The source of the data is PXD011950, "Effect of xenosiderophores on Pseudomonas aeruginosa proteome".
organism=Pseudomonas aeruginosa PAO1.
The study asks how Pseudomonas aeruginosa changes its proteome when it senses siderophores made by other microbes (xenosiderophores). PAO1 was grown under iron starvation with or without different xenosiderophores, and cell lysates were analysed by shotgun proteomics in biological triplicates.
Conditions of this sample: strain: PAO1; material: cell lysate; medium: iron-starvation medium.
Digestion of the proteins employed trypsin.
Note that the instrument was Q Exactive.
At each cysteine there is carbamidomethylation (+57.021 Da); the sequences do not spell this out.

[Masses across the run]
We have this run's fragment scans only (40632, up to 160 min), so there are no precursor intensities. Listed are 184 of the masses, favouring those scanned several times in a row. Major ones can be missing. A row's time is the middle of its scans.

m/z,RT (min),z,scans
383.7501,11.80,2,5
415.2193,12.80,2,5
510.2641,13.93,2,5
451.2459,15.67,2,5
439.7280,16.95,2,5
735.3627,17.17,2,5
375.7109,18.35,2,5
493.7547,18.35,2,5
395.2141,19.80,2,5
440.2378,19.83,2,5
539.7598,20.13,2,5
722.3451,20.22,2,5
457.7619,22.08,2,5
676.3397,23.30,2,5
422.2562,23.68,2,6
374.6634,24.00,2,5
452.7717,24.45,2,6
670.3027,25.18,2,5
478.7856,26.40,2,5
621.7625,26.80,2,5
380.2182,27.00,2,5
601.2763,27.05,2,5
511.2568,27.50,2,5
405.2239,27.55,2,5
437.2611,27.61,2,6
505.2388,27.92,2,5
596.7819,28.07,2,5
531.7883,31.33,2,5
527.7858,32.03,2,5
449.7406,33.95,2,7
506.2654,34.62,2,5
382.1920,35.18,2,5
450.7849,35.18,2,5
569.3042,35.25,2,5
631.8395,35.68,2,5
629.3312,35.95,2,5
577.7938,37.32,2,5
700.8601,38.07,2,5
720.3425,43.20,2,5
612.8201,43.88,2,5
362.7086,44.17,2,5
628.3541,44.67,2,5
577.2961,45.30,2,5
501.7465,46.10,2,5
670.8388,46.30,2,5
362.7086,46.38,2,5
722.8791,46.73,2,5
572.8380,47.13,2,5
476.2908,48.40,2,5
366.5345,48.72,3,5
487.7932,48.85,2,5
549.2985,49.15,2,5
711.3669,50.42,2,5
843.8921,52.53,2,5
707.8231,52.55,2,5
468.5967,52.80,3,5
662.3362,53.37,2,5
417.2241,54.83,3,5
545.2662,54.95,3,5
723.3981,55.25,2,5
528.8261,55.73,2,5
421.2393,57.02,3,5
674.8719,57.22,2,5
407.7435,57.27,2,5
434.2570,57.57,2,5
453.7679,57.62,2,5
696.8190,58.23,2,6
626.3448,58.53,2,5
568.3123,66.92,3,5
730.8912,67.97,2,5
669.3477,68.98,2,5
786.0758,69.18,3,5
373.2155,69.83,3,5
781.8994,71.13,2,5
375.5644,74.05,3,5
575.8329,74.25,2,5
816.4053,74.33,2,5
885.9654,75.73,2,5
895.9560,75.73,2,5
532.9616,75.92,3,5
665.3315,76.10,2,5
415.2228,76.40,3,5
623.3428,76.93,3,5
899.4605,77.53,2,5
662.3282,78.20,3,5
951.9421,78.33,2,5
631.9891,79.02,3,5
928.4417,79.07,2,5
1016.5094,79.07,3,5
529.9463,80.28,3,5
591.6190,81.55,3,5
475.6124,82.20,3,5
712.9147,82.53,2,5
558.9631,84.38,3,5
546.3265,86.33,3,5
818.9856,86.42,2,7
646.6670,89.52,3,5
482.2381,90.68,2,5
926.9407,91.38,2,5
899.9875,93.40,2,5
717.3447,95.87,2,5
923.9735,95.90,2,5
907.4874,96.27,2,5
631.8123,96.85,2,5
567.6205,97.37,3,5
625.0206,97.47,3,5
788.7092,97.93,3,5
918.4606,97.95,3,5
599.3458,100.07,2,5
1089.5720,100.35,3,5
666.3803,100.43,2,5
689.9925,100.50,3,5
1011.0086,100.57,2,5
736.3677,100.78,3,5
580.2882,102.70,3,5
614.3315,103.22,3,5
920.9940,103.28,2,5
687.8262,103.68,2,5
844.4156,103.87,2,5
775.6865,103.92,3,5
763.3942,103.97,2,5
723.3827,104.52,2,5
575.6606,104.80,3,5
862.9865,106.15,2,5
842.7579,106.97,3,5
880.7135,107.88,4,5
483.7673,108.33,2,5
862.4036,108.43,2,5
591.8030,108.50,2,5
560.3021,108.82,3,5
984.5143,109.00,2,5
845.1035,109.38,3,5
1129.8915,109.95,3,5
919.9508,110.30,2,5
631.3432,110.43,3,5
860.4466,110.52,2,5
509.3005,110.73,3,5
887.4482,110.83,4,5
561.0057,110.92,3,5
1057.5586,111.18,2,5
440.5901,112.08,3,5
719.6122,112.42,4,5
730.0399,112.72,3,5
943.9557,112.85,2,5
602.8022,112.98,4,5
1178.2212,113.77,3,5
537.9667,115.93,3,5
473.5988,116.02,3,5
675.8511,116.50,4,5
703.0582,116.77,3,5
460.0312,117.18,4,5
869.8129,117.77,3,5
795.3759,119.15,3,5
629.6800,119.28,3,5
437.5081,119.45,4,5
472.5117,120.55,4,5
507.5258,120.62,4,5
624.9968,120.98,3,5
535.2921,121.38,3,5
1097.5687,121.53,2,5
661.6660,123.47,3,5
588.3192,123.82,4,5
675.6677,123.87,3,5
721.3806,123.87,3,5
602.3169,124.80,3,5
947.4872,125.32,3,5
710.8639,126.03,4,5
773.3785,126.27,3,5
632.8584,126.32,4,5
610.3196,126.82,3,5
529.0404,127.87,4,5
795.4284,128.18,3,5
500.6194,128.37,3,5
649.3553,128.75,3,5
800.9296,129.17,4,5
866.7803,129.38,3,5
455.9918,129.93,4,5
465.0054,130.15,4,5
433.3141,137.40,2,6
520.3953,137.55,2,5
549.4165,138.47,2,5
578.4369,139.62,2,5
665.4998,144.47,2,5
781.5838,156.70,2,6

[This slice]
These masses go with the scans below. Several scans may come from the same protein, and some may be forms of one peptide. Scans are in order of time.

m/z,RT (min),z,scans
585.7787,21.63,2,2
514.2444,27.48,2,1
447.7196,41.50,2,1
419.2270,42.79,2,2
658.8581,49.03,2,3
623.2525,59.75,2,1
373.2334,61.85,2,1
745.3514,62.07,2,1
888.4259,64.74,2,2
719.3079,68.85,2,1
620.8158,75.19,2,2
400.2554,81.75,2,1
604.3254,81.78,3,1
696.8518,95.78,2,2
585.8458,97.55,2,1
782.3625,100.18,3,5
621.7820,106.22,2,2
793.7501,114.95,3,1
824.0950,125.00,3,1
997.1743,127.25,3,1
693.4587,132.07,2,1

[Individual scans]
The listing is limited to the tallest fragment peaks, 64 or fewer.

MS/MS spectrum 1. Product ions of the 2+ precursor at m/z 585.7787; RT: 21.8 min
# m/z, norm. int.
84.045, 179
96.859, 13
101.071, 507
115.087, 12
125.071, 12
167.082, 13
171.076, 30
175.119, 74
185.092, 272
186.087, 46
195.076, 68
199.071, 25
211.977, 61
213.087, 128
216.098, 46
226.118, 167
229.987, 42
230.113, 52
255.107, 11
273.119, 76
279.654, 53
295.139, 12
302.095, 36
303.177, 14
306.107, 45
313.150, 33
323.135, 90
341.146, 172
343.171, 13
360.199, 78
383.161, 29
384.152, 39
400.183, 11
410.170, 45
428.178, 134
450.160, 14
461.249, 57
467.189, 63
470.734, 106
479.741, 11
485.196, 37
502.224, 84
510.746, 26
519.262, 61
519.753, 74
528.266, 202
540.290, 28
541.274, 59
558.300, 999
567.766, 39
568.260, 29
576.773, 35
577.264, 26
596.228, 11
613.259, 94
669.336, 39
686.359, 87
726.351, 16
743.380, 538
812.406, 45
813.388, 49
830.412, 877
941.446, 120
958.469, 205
ID: DPQSGQPTGQR
Est. probability: 0.99
Ion assignments: 558.300 is y5 | 830.412 is y8 | 743.380 is y7 | 101.071 is imm Q | 185.092 is a2 | 958.469 is y9 | 528.266 is y10^2+ | 84.045 is imm Q-NH3 | 341.146 is b3 | 226.118 is PQ internal | 428.178 is b4 | 213.087 is b2 | 941.446 is y9-NH3 | 470.734 is y9-H2O^2+ | 613.259 is b6 | 323.135 is b3-H2O | 686.359 is y6 | 360.199 is y3 | 273.119 is QSG internal | 175.119 is y1 | 519.753 is y10-NH3^2+ | 195.076 is b2-H2O | 467.189 is b5-H2O | 519.262 is y10-H2O^2+ | 541.274 is y5-NH3 | 461.249 is y4 | 279.654 is y5^2+ | 813.388 is y8-NH3 | 186.087 is GQ internal | 216.098 is QS internal | 812.406 is y8-H2O | 410.170 is b4-H2O | 669.336 is y6-NH3 | 485.196 is b5 | 576.773 is parent-H2O^2+ | 313.150 is a3 | 540.290 is y5-H2O | 577.264 is parent-NH3^2+ | 726.351 is y7-NH3 | 303.177 is y2 | 343.171 is y3-NH3 | 400.183 is a4 | 255.107 is QSG-H2O internal | 596.228 is b6-NH3 | 479.741 is y9^2+

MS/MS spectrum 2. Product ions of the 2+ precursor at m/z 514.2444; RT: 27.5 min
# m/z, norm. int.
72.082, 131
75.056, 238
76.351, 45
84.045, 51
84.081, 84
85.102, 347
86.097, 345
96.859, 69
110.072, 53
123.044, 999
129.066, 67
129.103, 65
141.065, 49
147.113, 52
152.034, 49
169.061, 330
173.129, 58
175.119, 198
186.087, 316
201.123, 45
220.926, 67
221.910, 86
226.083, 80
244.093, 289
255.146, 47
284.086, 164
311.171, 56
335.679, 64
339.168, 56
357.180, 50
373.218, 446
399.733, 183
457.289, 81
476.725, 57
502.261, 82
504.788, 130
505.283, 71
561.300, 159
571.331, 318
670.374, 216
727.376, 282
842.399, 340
ID: GQDGPAEPTR
Est. probability: 0.99
Ion assignments: 373.218 is y3 | 842.399 is y8 | 169.061 is b2-NH3 | 186.087 is b2 | 727.376 is y7 | 175.119 is y1 | 284.086 is b3-NH3 | 502.261 is y4 | 335.679 is y6^2+ | 476.725 is y9-H2O^2+ | 84.045 is imm E-H2O

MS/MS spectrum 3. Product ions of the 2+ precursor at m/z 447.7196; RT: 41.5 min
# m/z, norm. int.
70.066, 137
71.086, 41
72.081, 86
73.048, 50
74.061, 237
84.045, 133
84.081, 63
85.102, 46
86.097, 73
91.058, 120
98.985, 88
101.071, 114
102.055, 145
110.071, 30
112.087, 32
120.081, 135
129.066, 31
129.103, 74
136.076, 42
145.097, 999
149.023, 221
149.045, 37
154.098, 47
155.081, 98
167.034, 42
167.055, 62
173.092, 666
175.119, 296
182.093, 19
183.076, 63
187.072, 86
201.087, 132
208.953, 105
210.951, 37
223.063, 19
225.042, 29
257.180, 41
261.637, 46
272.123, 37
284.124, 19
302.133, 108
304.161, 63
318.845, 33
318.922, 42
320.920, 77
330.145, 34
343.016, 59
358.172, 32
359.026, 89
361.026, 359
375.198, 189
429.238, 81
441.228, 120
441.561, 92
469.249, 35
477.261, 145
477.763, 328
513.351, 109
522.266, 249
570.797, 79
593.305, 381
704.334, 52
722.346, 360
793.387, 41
ID: TAEAFAER
Est. probability: 0.99
Ion assignments: 145.097 is a2 | 173.092 is b2 | 593.305 is y5 | 722.346 is y6 | 175.119 is y1 | 522.266 is y4 | 74.061 is a1 | 375.198 is y3 | 102.055 is imm E | 120.081 is imm F | 84.045 is imm E-H2O | 201.087 is AE internal | 302.133 is b3 | 155.081 is b2-H2O | 304.161 is y2 | 183.076 is AE-H2O internal | 704.334 is y6-H2O | 261.637 is y4^2+ | 793.387 is y7 | 272.123 is AEA internal | 112.087 is imm R-NH3 | 358.172 is y3-NH3 | 284.124 is b3-H2O

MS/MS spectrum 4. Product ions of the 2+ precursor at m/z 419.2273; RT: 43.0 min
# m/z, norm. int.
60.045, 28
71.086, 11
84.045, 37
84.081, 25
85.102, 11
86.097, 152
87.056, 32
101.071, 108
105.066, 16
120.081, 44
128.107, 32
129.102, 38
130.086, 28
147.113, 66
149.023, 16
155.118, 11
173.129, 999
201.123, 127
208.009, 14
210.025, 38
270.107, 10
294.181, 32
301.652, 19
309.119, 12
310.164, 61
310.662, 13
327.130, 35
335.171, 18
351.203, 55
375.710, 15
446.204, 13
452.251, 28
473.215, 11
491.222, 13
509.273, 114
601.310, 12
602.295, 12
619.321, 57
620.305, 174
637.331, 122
ID: SIQGTGFK
Est. probability: 0.99
Ion assignments: 173.129 is a2 | 620.305 is y6-NH3 | 86.097 is imm L/I | 201.123 is b2 | 637.331 is y6 | 509.273 is y5 | 101.071 is imm Q | 147.113 is y1 | 310.164 is y6-H2O^2+ | 619.321 is y6-H2O | 351.203 is y3 | 120.081 is imm F | 129.102 is y1-H2O | 84.045 is imm Q-NH3 | 294.181 is y2 | 60.045 is a1 | 130.086 is y1-NH3 | 452.251 is y4 | 84.081 is imm K-NH3 | 375.710 is y7^2+

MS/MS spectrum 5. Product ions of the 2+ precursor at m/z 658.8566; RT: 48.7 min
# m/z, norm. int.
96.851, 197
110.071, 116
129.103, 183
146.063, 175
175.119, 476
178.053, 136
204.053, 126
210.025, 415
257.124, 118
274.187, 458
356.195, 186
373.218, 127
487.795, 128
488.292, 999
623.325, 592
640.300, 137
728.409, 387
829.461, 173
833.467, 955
ID: VGAQQPIPHDVR
Est. probability: 0.45
Close rivals: VGAQQPLPHDVR, 0.45
Ion assignments, taking the likeliest candidate: 833.467 is y7 | 623.325 is y5 | 175.119 is y1 | 274.187 is y2 | 356.195 is b4 | 129.103 is a2 | 257.124 is QQ internal | 110.071 is imm H

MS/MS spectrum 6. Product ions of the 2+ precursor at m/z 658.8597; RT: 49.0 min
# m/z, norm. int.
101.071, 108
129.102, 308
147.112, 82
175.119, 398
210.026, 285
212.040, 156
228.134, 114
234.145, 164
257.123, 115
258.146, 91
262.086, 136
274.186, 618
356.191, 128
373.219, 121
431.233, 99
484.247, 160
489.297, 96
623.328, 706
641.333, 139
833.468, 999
ID: VGAQQPIPHDVR
Est. probability: 0.50
Close rivals: VGAQQPLPHDVR, 0.50
Ion assignments, taking the likeliest candidate: 833.468 is y7 | 623.328 is y5 | 274.186 is y2 | 175.119 is y1 | 129.102 is a2 | 484.247 is b5 | 356.191 is b4 | 257.123 is QQ internal | 228.134 is b3 | 101.071 is imm Q

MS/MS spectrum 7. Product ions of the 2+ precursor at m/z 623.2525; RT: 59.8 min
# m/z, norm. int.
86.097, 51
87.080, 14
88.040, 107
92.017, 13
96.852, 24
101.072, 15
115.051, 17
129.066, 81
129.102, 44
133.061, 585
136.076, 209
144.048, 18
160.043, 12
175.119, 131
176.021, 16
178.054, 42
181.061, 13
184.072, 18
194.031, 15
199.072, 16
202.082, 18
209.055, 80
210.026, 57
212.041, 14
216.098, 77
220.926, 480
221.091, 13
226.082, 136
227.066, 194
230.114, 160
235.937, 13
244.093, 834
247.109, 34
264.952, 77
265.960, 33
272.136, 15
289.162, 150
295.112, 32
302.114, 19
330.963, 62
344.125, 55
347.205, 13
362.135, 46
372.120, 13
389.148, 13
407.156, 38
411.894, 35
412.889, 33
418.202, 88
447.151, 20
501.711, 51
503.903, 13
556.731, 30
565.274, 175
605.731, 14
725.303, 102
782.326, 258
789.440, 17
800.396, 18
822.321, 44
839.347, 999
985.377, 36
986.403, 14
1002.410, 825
ID: DQYGGCFENR
Est. probability: 0.99
Ion assignments: 839.347 is y7 | 244.093 is b2 | 1002.410 is y8 | 782.326 is y6 | 136.076 is imm Y | 227.066 is b2-NH3 | 565.274 is y4 | 289.162 is y2 | 226.082 is b2-H2O | 175.119 is y1 | 88.040 is a1 | 725.303 is y5 | 418.202 is y3 | 216.098 is a2 | 501.711 is y8^2+ | 822.321 is y7-NH3 | 407.156 is b3 | 985.377 is y8-NH3 | 556.731 is y9-H2O^2+ | 447.151 is b4-NH3 | 115.051 is GG internal | 272.136 is y2-NH3 | 101.072 is imm Q | 389.148 is b3-H2O | 221.091 is YG internal

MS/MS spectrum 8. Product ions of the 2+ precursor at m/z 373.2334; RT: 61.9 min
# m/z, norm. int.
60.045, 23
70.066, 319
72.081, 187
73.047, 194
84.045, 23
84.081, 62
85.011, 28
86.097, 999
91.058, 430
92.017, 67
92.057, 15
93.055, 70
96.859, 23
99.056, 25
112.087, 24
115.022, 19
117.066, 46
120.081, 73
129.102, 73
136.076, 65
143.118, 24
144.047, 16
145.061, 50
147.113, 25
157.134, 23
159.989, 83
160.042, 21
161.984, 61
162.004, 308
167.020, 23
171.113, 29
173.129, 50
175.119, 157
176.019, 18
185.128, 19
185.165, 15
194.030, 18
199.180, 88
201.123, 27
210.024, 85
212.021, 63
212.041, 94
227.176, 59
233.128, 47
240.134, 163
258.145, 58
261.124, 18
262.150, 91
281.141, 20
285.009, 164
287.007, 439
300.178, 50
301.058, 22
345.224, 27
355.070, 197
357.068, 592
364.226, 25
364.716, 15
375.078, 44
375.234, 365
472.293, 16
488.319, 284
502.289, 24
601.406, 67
ID: GSLLLSR
Est. probability: 0.95
Ion assignments: 86.097 is imm L/I | 375.234 is y3 | 488.319 is y4 | 240.134 is b3-H2O | 175.119 is y1 | 262.150 is y2 | 601.406 is y5 | 258.145 is b3 | 145.061 is b2 | 117.066 is a2 | 364.226 is parent-H2O^2+ | 112.087 is imm R-NH3 | 60.045 is imm S | 364.716 is parent-NH3^2+

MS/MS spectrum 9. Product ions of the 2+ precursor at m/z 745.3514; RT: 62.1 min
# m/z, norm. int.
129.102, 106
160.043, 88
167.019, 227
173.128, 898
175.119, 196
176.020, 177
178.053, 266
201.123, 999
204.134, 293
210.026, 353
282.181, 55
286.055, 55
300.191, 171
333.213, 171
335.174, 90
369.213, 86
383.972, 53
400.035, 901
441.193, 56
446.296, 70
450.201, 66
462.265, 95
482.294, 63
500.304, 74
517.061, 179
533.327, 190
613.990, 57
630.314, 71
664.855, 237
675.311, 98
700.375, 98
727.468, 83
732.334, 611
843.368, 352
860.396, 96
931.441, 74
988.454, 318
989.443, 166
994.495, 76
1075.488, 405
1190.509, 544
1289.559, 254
ID: SIVDSGAQGPQDMGK
Est. probability: 0.99
Ion assignments: 201.123 is b2 | 173.128 is a2 | 732.334 is y7 | 1190.509 is y12 | 1075.488 is y11 | 843.368 is y8-NH3 | 988.454 is y10 | 204.134 is y2 | 1289.559 is y13 | 300.191 is b3 | 129.102 is y1-H2O | 675.311 is y6 | 860.396 is y8 | 335.174 is y3 | 931.441 is y9 | 630.314 is b7 | 450.201 is y4 | 282.181 is b3-H2O

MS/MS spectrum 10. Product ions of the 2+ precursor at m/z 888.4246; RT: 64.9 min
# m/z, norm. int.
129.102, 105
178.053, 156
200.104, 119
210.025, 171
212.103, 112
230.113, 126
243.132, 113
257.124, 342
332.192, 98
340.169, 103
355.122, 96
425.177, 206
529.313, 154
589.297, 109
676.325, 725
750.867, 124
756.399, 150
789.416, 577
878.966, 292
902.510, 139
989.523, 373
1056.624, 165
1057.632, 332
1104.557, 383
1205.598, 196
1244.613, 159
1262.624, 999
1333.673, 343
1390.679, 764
ID: EGAQGAGTDSLLSQENAK
Est. probability: 0.99
Ion assignments: 1262.624 is y12 | 1390.679 is y14 | 676.325 is y6 | 789.416 is y7 | 1104.557 is y10 | 989.523 is y9 | 1333.673 is y13 | 257.124 is GAQ internal | 425.177 is b5-H2O | 1205.598 is y11 | 1244.613 is y12-H2O | 902.510 is y8 | 230.113 is a3 | 750.867 is y15-H2O^2+ | 200.104 is AQ internal | 589.297 is y5 | 129.102 is y1-H2O | 332.192 is y3

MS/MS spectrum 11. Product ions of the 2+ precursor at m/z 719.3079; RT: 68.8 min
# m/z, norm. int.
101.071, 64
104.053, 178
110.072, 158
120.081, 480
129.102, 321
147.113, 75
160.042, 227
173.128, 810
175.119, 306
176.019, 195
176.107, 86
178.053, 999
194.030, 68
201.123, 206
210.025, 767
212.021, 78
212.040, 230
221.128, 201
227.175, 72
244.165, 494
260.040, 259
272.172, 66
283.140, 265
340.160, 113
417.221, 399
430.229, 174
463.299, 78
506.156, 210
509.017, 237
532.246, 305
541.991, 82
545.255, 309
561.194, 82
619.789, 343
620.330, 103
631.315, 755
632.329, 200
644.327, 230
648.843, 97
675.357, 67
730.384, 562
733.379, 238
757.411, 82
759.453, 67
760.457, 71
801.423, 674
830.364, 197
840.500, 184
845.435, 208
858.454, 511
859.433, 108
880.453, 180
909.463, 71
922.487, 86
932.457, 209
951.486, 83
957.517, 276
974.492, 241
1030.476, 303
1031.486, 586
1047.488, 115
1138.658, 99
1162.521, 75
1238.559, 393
ID: MGSDDMAVVDGQGR
Est. probability: 0.99
Ion assignments: 631.315 is y6 | 801.423 is y8 | 730.384 is y7 | 417.221 is y4 | 175.119 is y1 | 532.246 is y5 | 506.156 is b5 | 932.457 is y9 | 104.053 is imm M | 1047.488 is y10 | 1162.521 is y11 | 101.071 is imm Q

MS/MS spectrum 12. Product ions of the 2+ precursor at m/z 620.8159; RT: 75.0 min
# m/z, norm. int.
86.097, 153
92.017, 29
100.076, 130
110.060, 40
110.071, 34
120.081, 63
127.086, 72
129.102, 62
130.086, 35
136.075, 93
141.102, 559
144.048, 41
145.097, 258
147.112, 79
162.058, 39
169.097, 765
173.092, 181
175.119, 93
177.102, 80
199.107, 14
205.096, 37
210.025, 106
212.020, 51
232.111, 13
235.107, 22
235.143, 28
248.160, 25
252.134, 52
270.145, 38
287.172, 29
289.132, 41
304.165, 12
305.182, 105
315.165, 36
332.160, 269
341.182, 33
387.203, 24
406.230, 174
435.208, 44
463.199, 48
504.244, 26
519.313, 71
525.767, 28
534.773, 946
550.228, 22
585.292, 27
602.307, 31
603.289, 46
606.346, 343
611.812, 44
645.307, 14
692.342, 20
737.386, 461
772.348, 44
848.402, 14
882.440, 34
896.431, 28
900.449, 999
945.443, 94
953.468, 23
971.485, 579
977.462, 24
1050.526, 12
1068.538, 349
ID: ATPAYMSITGTK
Est. probability: 0.99
Ion assignments: 900.449 is y8 | 534.773 is y10^2+ | 169.097 is PA internal | 971.485 is y9 | 141.102 is PA-CO internal | 737.386 is y7 | 1068.538 is y10 | 606.346 is y6 | 332.160 is PAY internal | 145.097 is a2 | 173.092 is b2 | 406.230 is y4 | 86.097 is imm L/I | 305.182 is y3 | 136.075 is imm Y | 147.112 is y1 | 519.313 is y5 | 129.102 is y1-H2O | 252.134 is b3-H2O | 463.199 is PAYM internal | 611.812 is parent-H2O^2+ | 270.145 is b3 | 130.086 is y1-NH3 | 882.440 is y8-H2O | 341.182 is b4 | 287.172 is y3-H2O | 525.767 is y10-H2O^2+ | 585.292 is y11^2+ | 504.244 is b5 | 248.160 is y2 | 953.468 is y9-H2O | 550.228 is PAYMS internal | 235.107 is AY internal | 199.107 is TP internal | 1050.526 is y10-H2O

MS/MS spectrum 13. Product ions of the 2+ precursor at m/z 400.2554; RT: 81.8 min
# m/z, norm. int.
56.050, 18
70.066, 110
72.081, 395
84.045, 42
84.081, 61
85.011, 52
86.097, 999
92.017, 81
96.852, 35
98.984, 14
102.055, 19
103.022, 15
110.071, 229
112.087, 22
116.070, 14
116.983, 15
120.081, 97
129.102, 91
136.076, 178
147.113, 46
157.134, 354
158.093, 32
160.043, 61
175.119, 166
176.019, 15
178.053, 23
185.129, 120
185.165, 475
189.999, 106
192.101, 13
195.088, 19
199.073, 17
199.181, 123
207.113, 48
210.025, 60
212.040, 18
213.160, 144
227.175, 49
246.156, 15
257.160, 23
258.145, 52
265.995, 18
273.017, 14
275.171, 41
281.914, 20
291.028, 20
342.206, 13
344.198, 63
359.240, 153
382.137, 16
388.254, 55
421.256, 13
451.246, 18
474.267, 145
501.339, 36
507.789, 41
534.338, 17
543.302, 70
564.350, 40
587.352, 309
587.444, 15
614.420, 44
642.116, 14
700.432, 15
ID: VLLDLAR
Est. probability: 0.99
Ion assignments: 86.097 is imm L/I | 185.165 is a2 | 72.081 is imm V | 157.134 is LA-CO internal | 587.352 is y5 | 175.119 is y1 | 359.240 is y3 | 474.267 is y4 | 213.160 is b2 | 199.181 is LL-CO internal | 185.129 is LA internal | 227.175 is LL internal | 158.093 is y1-NH3 | 112.087 is imm R-NH3 | 700.432 is y6 | 246.156 is y2 | 342.206 is y6-NH3^2+

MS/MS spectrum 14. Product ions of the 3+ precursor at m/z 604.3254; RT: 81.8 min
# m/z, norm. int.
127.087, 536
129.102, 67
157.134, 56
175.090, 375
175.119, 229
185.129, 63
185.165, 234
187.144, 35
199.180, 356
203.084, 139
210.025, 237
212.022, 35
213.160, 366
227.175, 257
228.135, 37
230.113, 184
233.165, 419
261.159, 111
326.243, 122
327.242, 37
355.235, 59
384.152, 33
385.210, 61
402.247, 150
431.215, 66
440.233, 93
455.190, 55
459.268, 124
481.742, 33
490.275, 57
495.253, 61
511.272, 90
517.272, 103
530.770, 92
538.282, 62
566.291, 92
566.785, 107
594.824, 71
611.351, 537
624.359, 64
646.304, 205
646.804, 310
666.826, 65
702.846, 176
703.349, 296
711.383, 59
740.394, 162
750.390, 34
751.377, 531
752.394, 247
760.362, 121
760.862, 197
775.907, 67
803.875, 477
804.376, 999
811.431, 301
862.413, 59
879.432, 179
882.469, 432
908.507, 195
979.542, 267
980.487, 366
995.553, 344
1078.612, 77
ID: FIESQGAVAGVQLAHAGR
Est. probability: 0.90
Ion assignments: 233.165 is a2 | 979.542 is y10 | 175.119 is y1 | 908.507 is y9 | 261.159 is b2 | 440.233 is y4 | 511.272 is y5 | 1078.612 is y11 | 775.907 is y16^2+ | 624.359 is y6 | 711.383 is y15^2+ | 490.275 is y10^2+

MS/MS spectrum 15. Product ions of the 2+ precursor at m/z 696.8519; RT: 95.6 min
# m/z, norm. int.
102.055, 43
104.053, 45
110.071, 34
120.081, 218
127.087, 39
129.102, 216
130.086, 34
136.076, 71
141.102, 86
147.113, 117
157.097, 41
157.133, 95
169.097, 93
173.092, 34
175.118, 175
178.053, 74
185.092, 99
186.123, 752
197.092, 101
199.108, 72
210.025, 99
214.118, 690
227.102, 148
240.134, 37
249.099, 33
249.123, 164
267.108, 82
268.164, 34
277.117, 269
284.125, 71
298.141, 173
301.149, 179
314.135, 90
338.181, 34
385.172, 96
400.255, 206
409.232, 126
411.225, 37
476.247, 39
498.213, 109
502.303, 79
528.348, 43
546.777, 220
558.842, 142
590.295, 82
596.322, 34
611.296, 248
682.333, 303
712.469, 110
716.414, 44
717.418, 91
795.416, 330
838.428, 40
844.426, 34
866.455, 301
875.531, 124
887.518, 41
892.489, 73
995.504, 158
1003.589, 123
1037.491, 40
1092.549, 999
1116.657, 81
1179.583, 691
ID: NVSPEALALCYR
Est. probability: 0.99
Ion assignments: 1092.549 is y9 | 186.123 is a2 | 1179.583 is y10 | 214.118 is b2 | 795.416 is y6 | 682.333 is y5 | 866.455 is y7 | 611.296 is y4 | 546.777 is y9^2+ | 301.149 is b3 | 175.118 is y1 | 298.141 is PEA internal | 995.504 is y8 | 227.102 is PE internal | 498.213 is y3 | 197.092 is b2-NH3 | 185.092 is SP internal | 385.172 is SPEA internal | 314.135 is SPE internal | 590.295 is y10^2+ | 199.108 is PE-CO internal | 136.076 is imm Y | 284.125 is b3-NH3 | 102.055 is imm E | 157.097 is SP-CO internal | 411.225 is PEAL internal | 338.181 is y2
Probably mixed in: FELGAYALKPGVK (2+), giving 147.113 is y1 | 277.117 is b2 | 400.255 is y4 | 528.348 is y5 | 712.469 is y7 | 875.531 is y8 | 1003.589 is y10

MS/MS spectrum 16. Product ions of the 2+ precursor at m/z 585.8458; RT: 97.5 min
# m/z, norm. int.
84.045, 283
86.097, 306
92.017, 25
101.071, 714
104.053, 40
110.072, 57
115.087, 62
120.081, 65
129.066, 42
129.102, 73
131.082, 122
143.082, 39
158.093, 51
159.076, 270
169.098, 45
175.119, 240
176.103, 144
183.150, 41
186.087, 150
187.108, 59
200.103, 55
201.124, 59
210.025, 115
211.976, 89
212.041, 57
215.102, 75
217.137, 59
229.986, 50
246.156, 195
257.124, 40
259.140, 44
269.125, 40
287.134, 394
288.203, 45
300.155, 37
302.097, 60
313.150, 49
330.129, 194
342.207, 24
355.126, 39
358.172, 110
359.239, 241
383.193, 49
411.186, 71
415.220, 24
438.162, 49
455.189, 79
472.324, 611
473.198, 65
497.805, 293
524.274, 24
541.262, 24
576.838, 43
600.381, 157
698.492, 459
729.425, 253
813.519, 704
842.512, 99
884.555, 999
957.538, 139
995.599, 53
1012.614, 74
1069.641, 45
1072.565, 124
ID: TGQADLILLAR
Est. probability: 0.99
Ion assignments: 884.555 is y8 | 101.071 is imm Q | 813.519 is y7 | 472.324 is y4 | 698.492 is y6 | 287.134 is b3 | 86.097 is imm L/I | 497.805 is y9-H2O^2+ | 84.045 is imm Q-NH3 | 159.076 is b2 | 359.239 is y3 | 175.119 is y1 | 246.156 is y2 | 186.087 is GQ internal | 131.082 is a2 | 358.172 is b4 | 455.189 is b5-H2O | 1012.614 is y9 | 473.198 is b5 | 200.103 is QA internal | 158.093 is y1-NH3 | 1069.641 is y10 | 259.140 is a3 | 576.838 is parent-H2O^2+ | 257.124 is GQA internal | 269.125 is b3-H2O | 300.155 is ADL internal
Probably mixed in: VDDLEQAILR (2+), giving 215.102 is b2 | 288.203 is y2 | 330.129 is b3 | 600.381 is y5 | 729.425 is y6 | 842.512 is y7 | 957.538 is y8 | 1072.565 is y9

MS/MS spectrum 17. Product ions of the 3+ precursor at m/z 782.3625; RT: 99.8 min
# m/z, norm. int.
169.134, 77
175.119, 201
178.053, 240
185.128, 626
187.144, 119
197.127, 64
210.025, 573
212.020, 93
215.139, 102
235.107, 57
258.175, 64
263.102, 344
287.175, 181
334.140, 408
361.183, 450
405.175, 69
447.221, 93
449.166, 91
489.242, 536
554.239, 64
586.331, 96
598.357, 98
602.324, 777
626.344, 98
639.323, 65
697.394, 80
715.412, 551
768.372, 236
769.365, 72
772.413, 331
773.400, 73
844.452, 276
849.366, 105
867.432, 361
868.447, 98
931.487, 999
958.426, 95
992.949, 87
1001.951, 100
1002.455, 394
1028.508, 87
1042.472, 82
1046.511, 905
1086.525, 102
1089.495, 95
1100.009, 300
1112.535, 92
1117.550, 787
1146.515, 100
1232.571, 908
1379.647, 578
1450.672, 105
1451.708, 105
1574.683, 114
ID: ITWTHEVSGTSGSDDWRSPVAG
Est. probability: 0.99
Ion assignments: 1002.455 is y9 | 867.432 is b7 | 772.413 is y7 | 1100.009 is b20^2+ | 768.372 is b6 | 187.144 is a2 | 215.139 is b2 | 1001.951 is b18^2+ | 1146.515 is y11 | 586.331 is y6 | 1089.495 is y10 | 958.426 is b17^2+ | 1112.535 is b10 | 992.949 is b18-H2O^2+ | 639.323 is b5 | 197.127 is b2-H2O

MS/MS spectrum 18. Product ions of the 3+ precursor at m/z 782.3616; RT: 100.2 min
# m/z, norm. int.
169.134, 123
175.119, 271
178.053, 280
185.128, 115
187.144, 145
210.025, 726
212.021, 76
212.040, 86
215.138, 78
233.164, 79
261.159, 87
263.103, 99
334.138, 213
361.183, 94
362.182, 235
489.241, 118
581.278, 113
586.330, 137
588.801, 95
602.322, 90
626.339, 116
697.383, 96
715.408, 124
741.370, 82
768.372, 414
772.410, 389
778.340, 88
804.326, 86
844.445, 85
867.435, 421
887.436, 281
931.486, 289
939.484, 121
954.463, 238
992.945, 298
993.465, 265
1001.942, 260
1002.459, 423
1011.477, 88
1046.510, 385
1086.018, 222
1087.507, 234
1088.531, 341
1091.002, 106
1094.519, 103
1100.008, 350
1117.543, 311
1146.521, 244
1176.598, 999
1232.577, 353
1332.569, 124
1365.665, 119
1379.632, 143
Same precursor as scan 17 and at about the same time. Shared peaks include that scan's b6, b7, b18^2+, b20^2+, y6, y7, y9 and y11.
ID: ITWTHEVSGTSGSDDWRSPVAG
Est. probability: 0.99
Ion assignments: 1002.459 is y9 | 867.435 is b7 | 768.372 is b6 | 772.410 is y7 | 1100.008 is b20^2+ | 992.945 is b18-H2O^2+ | 887.436 is y8 | 993.465 is b9-H2O | 1001.942 is b18^2+ | 1146.521 is y11 | 954.463 is b8 | 187.144 is a2 | 586.330 is y6 | 1091.002 is b20-H2O^2+ | 1094.519 is b10-H2O | 778.340 is b15-H2O^2+ | 1011.477 is b9 | 215.138 is b2

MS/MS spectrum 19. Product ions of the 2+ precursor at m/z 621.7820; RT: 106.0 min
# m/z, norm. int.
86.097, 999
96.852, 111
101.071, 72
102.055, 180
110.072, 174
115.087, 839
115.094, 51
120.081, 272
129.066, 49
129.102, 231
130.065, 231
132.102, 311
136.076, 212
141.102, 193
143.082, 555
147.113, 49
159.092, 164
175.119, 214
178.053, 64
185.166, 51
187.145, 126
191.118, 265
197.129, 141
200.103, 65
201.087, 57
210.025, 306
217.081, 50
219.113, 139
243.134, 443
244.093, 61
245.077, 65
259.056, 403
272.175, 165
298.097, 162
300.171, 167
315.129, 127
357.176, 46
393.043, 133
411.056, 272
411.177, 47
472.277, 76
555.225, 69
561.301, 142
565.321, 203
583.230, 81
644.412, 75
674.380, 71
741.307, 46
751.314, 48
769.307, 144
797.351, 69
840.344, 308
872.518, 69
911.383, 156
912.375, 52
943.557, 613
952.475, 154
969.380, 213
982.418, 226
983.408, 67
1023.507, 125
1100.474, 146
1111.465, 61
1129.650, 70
ID: AAGDLCHWAEL
Est. probability: 0.99
Ion assignments: 86.097 is imm L/I | 115.087 is a2 | 143.082 is b2 | 243.134 is y2-H2O | 132.102 is y1 | 982.418 is b9 | 102.055 is imm E | 110.072 is imm H | 159.092 is imm W | 911.383 is b8 | 1100.474 is y9 | 315.129 is b4 | 200.103 is b3 | 244.093 is AGD internal | 1111.465 is b10 | 357.176 is AGDL internal

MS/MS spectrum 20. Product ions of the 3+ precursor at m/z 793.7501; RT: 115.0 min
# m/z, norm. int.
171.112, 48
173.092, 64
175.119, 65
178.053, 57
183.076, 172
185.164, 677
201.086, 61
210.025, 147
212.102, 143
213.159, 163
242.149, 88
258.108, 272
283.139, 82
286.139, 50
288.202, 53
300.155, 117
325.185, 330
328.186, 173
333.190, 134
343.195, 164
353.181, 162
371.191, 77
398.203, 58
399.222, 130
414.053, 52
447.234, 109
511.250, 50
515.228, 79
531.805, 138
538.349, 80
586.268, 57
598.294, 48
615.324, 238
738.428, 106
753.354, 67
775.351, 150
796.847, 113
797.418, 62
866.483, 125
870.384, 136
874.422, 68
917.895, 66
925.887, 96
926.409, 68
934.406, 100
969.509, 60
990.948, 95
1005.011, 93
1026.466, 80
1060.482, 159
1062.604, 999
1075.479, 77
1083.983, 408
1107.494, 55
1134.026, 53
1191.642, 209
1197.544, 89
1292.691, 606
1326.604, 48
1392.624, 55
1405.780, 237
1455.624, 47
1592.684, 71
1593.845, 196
ID: EAGIASGTVGMITEPVQAEHILR
Est. probability: 0.99
Ion assignments: 1062.604 is y9 | 1292.691 is y11 | 325.185 is PVQ internal | 258.108 is b3 | 1405.780 is y12 | 1191.642 is y10 | 1593.845 is y14 | 183.076 is b2-H2O | 343.195 is a4 | 353.181 is b4-H2O | 531.805 is y9^2+ | 866.483 is y7 | 738.428 is y6 | 242.149 is AGI internal | 538.349 is y4 | 371.191 is b4 | 175.119 is y1 | 173.092 is a2 | 797.418 is y14^2+ | 201.086 is b2 | 969.509 is y18^2+ | 288.202 is y2 | 511.250 is b6-H2O | 171.112 is GI internal
Probably mixed in: LVDALQFHEEHGEVCPANWK (3+), giving 213.159 is b2 | 328.186 is b3 | 333.190 is y2 | 399.222 is b4 | 447.234 is y3 | 615.324 is y5 | 775.351 is y6 | 874.422 is y7 | 1060.482 is y9 | 1197.544 is y10 | 1455.624 is y12 | 1592.684 is y13

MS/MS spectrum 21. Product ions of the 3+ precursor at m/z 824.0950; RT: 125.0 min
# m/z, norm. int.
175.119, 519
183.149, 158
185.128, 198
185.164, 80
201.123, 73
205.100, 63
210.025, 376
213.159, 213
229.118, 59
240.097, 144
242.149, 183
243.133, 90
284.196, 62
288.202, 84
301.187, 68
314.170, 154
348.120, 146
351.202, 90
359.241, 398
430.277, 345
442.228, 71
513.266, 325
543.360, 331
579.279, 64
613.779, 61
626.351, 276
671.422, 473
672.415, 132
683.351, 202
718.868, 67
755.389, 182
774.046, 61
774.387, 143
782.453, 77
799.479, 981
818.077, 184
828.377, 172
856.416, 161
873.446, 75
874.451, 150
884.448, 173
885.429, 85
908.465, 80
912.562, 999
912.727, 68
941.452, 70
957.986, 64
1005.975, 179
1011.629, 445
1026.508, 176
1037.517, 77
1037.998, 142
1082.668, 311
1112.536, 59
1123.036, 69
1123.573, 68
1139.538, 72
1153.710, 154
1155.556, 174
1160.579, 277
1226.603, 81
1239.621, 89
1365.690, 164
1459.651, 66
ID: ALEQALEEGSECAAVLQQIAAIR
Est. probability: 0.99
Ion assignments: 912.562 is y8 | 799.479 is y7 | 175.119 is y1 | 671.422 is y6 | 1011.629 is y9 | 359.241 is y3 | 430.277 is y4 | 543.360 is y5 | 513.266 is b5 | 1082.668 is y10 | 626.351 is b6 | 213.159 is VL internal | 185.128 is b2 | 242.149 is LQ internal | 755.389 is b7 | 314.170 is b3 | 1153.710 is y11 | 243.133 is LE internal | 288.202 is y2 | 185.164 is VL-CO internal | 782.453 is y7-NH3 | 442.228 is b4 | 941.452 is b9 | 284.196 is AVL internal

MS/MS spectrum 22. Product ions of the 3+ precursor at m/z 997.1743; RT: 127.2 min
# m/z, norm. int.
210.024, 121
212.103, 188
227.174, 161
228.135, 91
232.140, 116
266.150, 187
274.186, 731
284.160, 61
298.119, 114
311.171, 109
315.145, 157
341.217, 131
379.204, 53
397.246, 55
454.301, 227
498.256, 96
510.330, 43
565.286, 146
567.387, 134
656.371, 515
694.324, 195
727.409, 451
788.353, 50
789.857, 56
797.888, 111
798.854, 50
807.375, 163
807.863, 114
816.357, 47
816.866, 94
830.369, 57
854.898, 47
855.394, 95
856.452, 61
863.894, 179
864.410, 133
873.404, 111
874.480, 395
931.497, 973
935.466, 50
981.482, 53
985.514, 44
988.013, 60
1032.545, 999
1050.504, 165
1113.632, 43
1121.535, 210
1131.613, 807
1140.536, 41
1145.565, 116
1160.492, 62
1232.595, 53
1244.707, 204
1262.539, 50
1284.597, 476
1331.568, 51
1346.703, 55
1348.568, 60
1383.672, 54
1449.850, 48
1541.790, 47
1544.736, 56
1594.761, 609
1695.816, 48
ID: unidentified
Part of the spectrum fits: WQDNGEDKSVTSPVSLIVTGFAPVADVR (3+), giving 274.186 is y2 | 315.145 is b2 | 656.371 is y6 | 727.409 is y7 | 874.480 is y8 | 931.497 is y9 | 1032.545 is y10 | 1131.613 is y11 | 1244.707 is y12

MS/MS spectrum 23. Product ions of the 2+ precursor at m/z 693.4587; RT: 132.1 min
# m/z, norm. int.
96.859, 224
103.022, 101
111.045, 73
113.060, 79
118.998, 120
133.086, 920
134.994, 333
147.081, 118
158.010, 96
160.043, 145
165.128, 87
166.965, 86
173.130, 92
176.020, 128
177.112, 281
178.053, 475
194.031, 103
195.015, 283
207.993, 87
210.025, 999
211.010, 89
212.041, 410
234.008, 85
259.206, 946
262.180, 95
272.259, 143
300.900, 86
ID: no peptide assigned

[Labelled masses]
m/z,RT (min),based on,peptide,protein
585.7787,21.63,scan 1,DPQSGQPTGQR,hcpA
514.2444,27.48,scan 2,GQDGPAEPTR,Mechanosensitive channel MscK (Q9HUE7)
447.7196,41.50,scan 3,TAEAFAER,hemH
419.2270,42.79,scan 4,SIQGTGFK,cspA
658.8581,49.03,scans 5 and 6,VGAQQPIPHDVR (I or L uncertain),Probable transcriptional regulator (Q9HX84)
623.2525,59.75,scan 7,DQYGGCFENR,Probable FMN oxidoreductase (Q9HXR8)
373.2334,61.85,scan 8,GSLLLSR,Mechanosensitive channel MscK (Q9HUE7)
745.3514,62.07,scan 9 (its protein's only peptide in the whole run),SIVDSGAQGPQDMGK,GatB/YqeY domain-containing protein (Q9I5V9) (rests on one peptide)
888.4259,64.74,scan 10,EGAQGAGTDSLLSQENAK,Mechanosensitive channel MscK (Q9HUE7)
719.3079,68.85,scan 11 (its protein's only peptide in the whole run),MGSDDMAVVDGQGR,betA (rests on one peptide)
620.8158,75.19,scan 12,ATPAYMSITGTK,hcpA
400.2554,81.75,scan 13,VLLDLAR,hemH
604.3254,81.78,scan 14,FIESQGAVAGVQLAHAGR,Probable FMN oxidoreductase (Q9HXR8)
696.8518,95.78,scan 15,NVSPEALALCYR,hemH
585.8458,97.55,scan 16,TGQADLILLAR,Probable FMN oxidoreductase (Q9HXR8)
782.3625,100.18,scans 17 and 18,ITWTHEVSGTSGSDDWRSPVAG,hcpA
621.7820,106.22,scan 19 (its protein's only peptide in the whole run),AAGDLCHWAEL,aroQ (rests on one peptide)
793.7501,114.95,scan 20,EAGIASGTVGMITEPVQAEHILR,Probable FMN oxidoreductase (Q9HXR8)
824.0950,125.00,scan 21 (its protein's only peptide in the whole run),ALEQALEEGSECAAVLQQIAAIR,Metal/formaldehyde-sensitive transcriptional repressor (Q9I446) (rests on one peptide)
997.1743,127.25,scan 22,unassigned,-
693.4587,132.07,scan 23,unassigned,-

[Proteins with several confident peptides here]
- Scans 1, 12, 17 and 18: 3 peptides of Major exported protein (hcpA, Q9HI36). These scans cover residues 2-13, 53-63 and 151-172 of its 172 residues.
- Scans 2, 8 and 10: 3 peptides of Mechanosensitive channel MscK (PA5022, Q9HUE7). These scans cover residues 261-278, 326-332 and 1109-1118 of its 1118 residues.
- Scans 3, 13 and 15: 3 peptides of Ferrochelatase (hemH, Q9HVD7). These scans cover residues 107-113, 214-225 and 231-238 of its 340 residues.
- Scans 7, 14, 16 and 20: 4 peptides of Probable FMN oxidoreductase (PA3723, Q9HXR8). These scans cover residues 88-105, 197-206 and 291-324 of its 368 residues.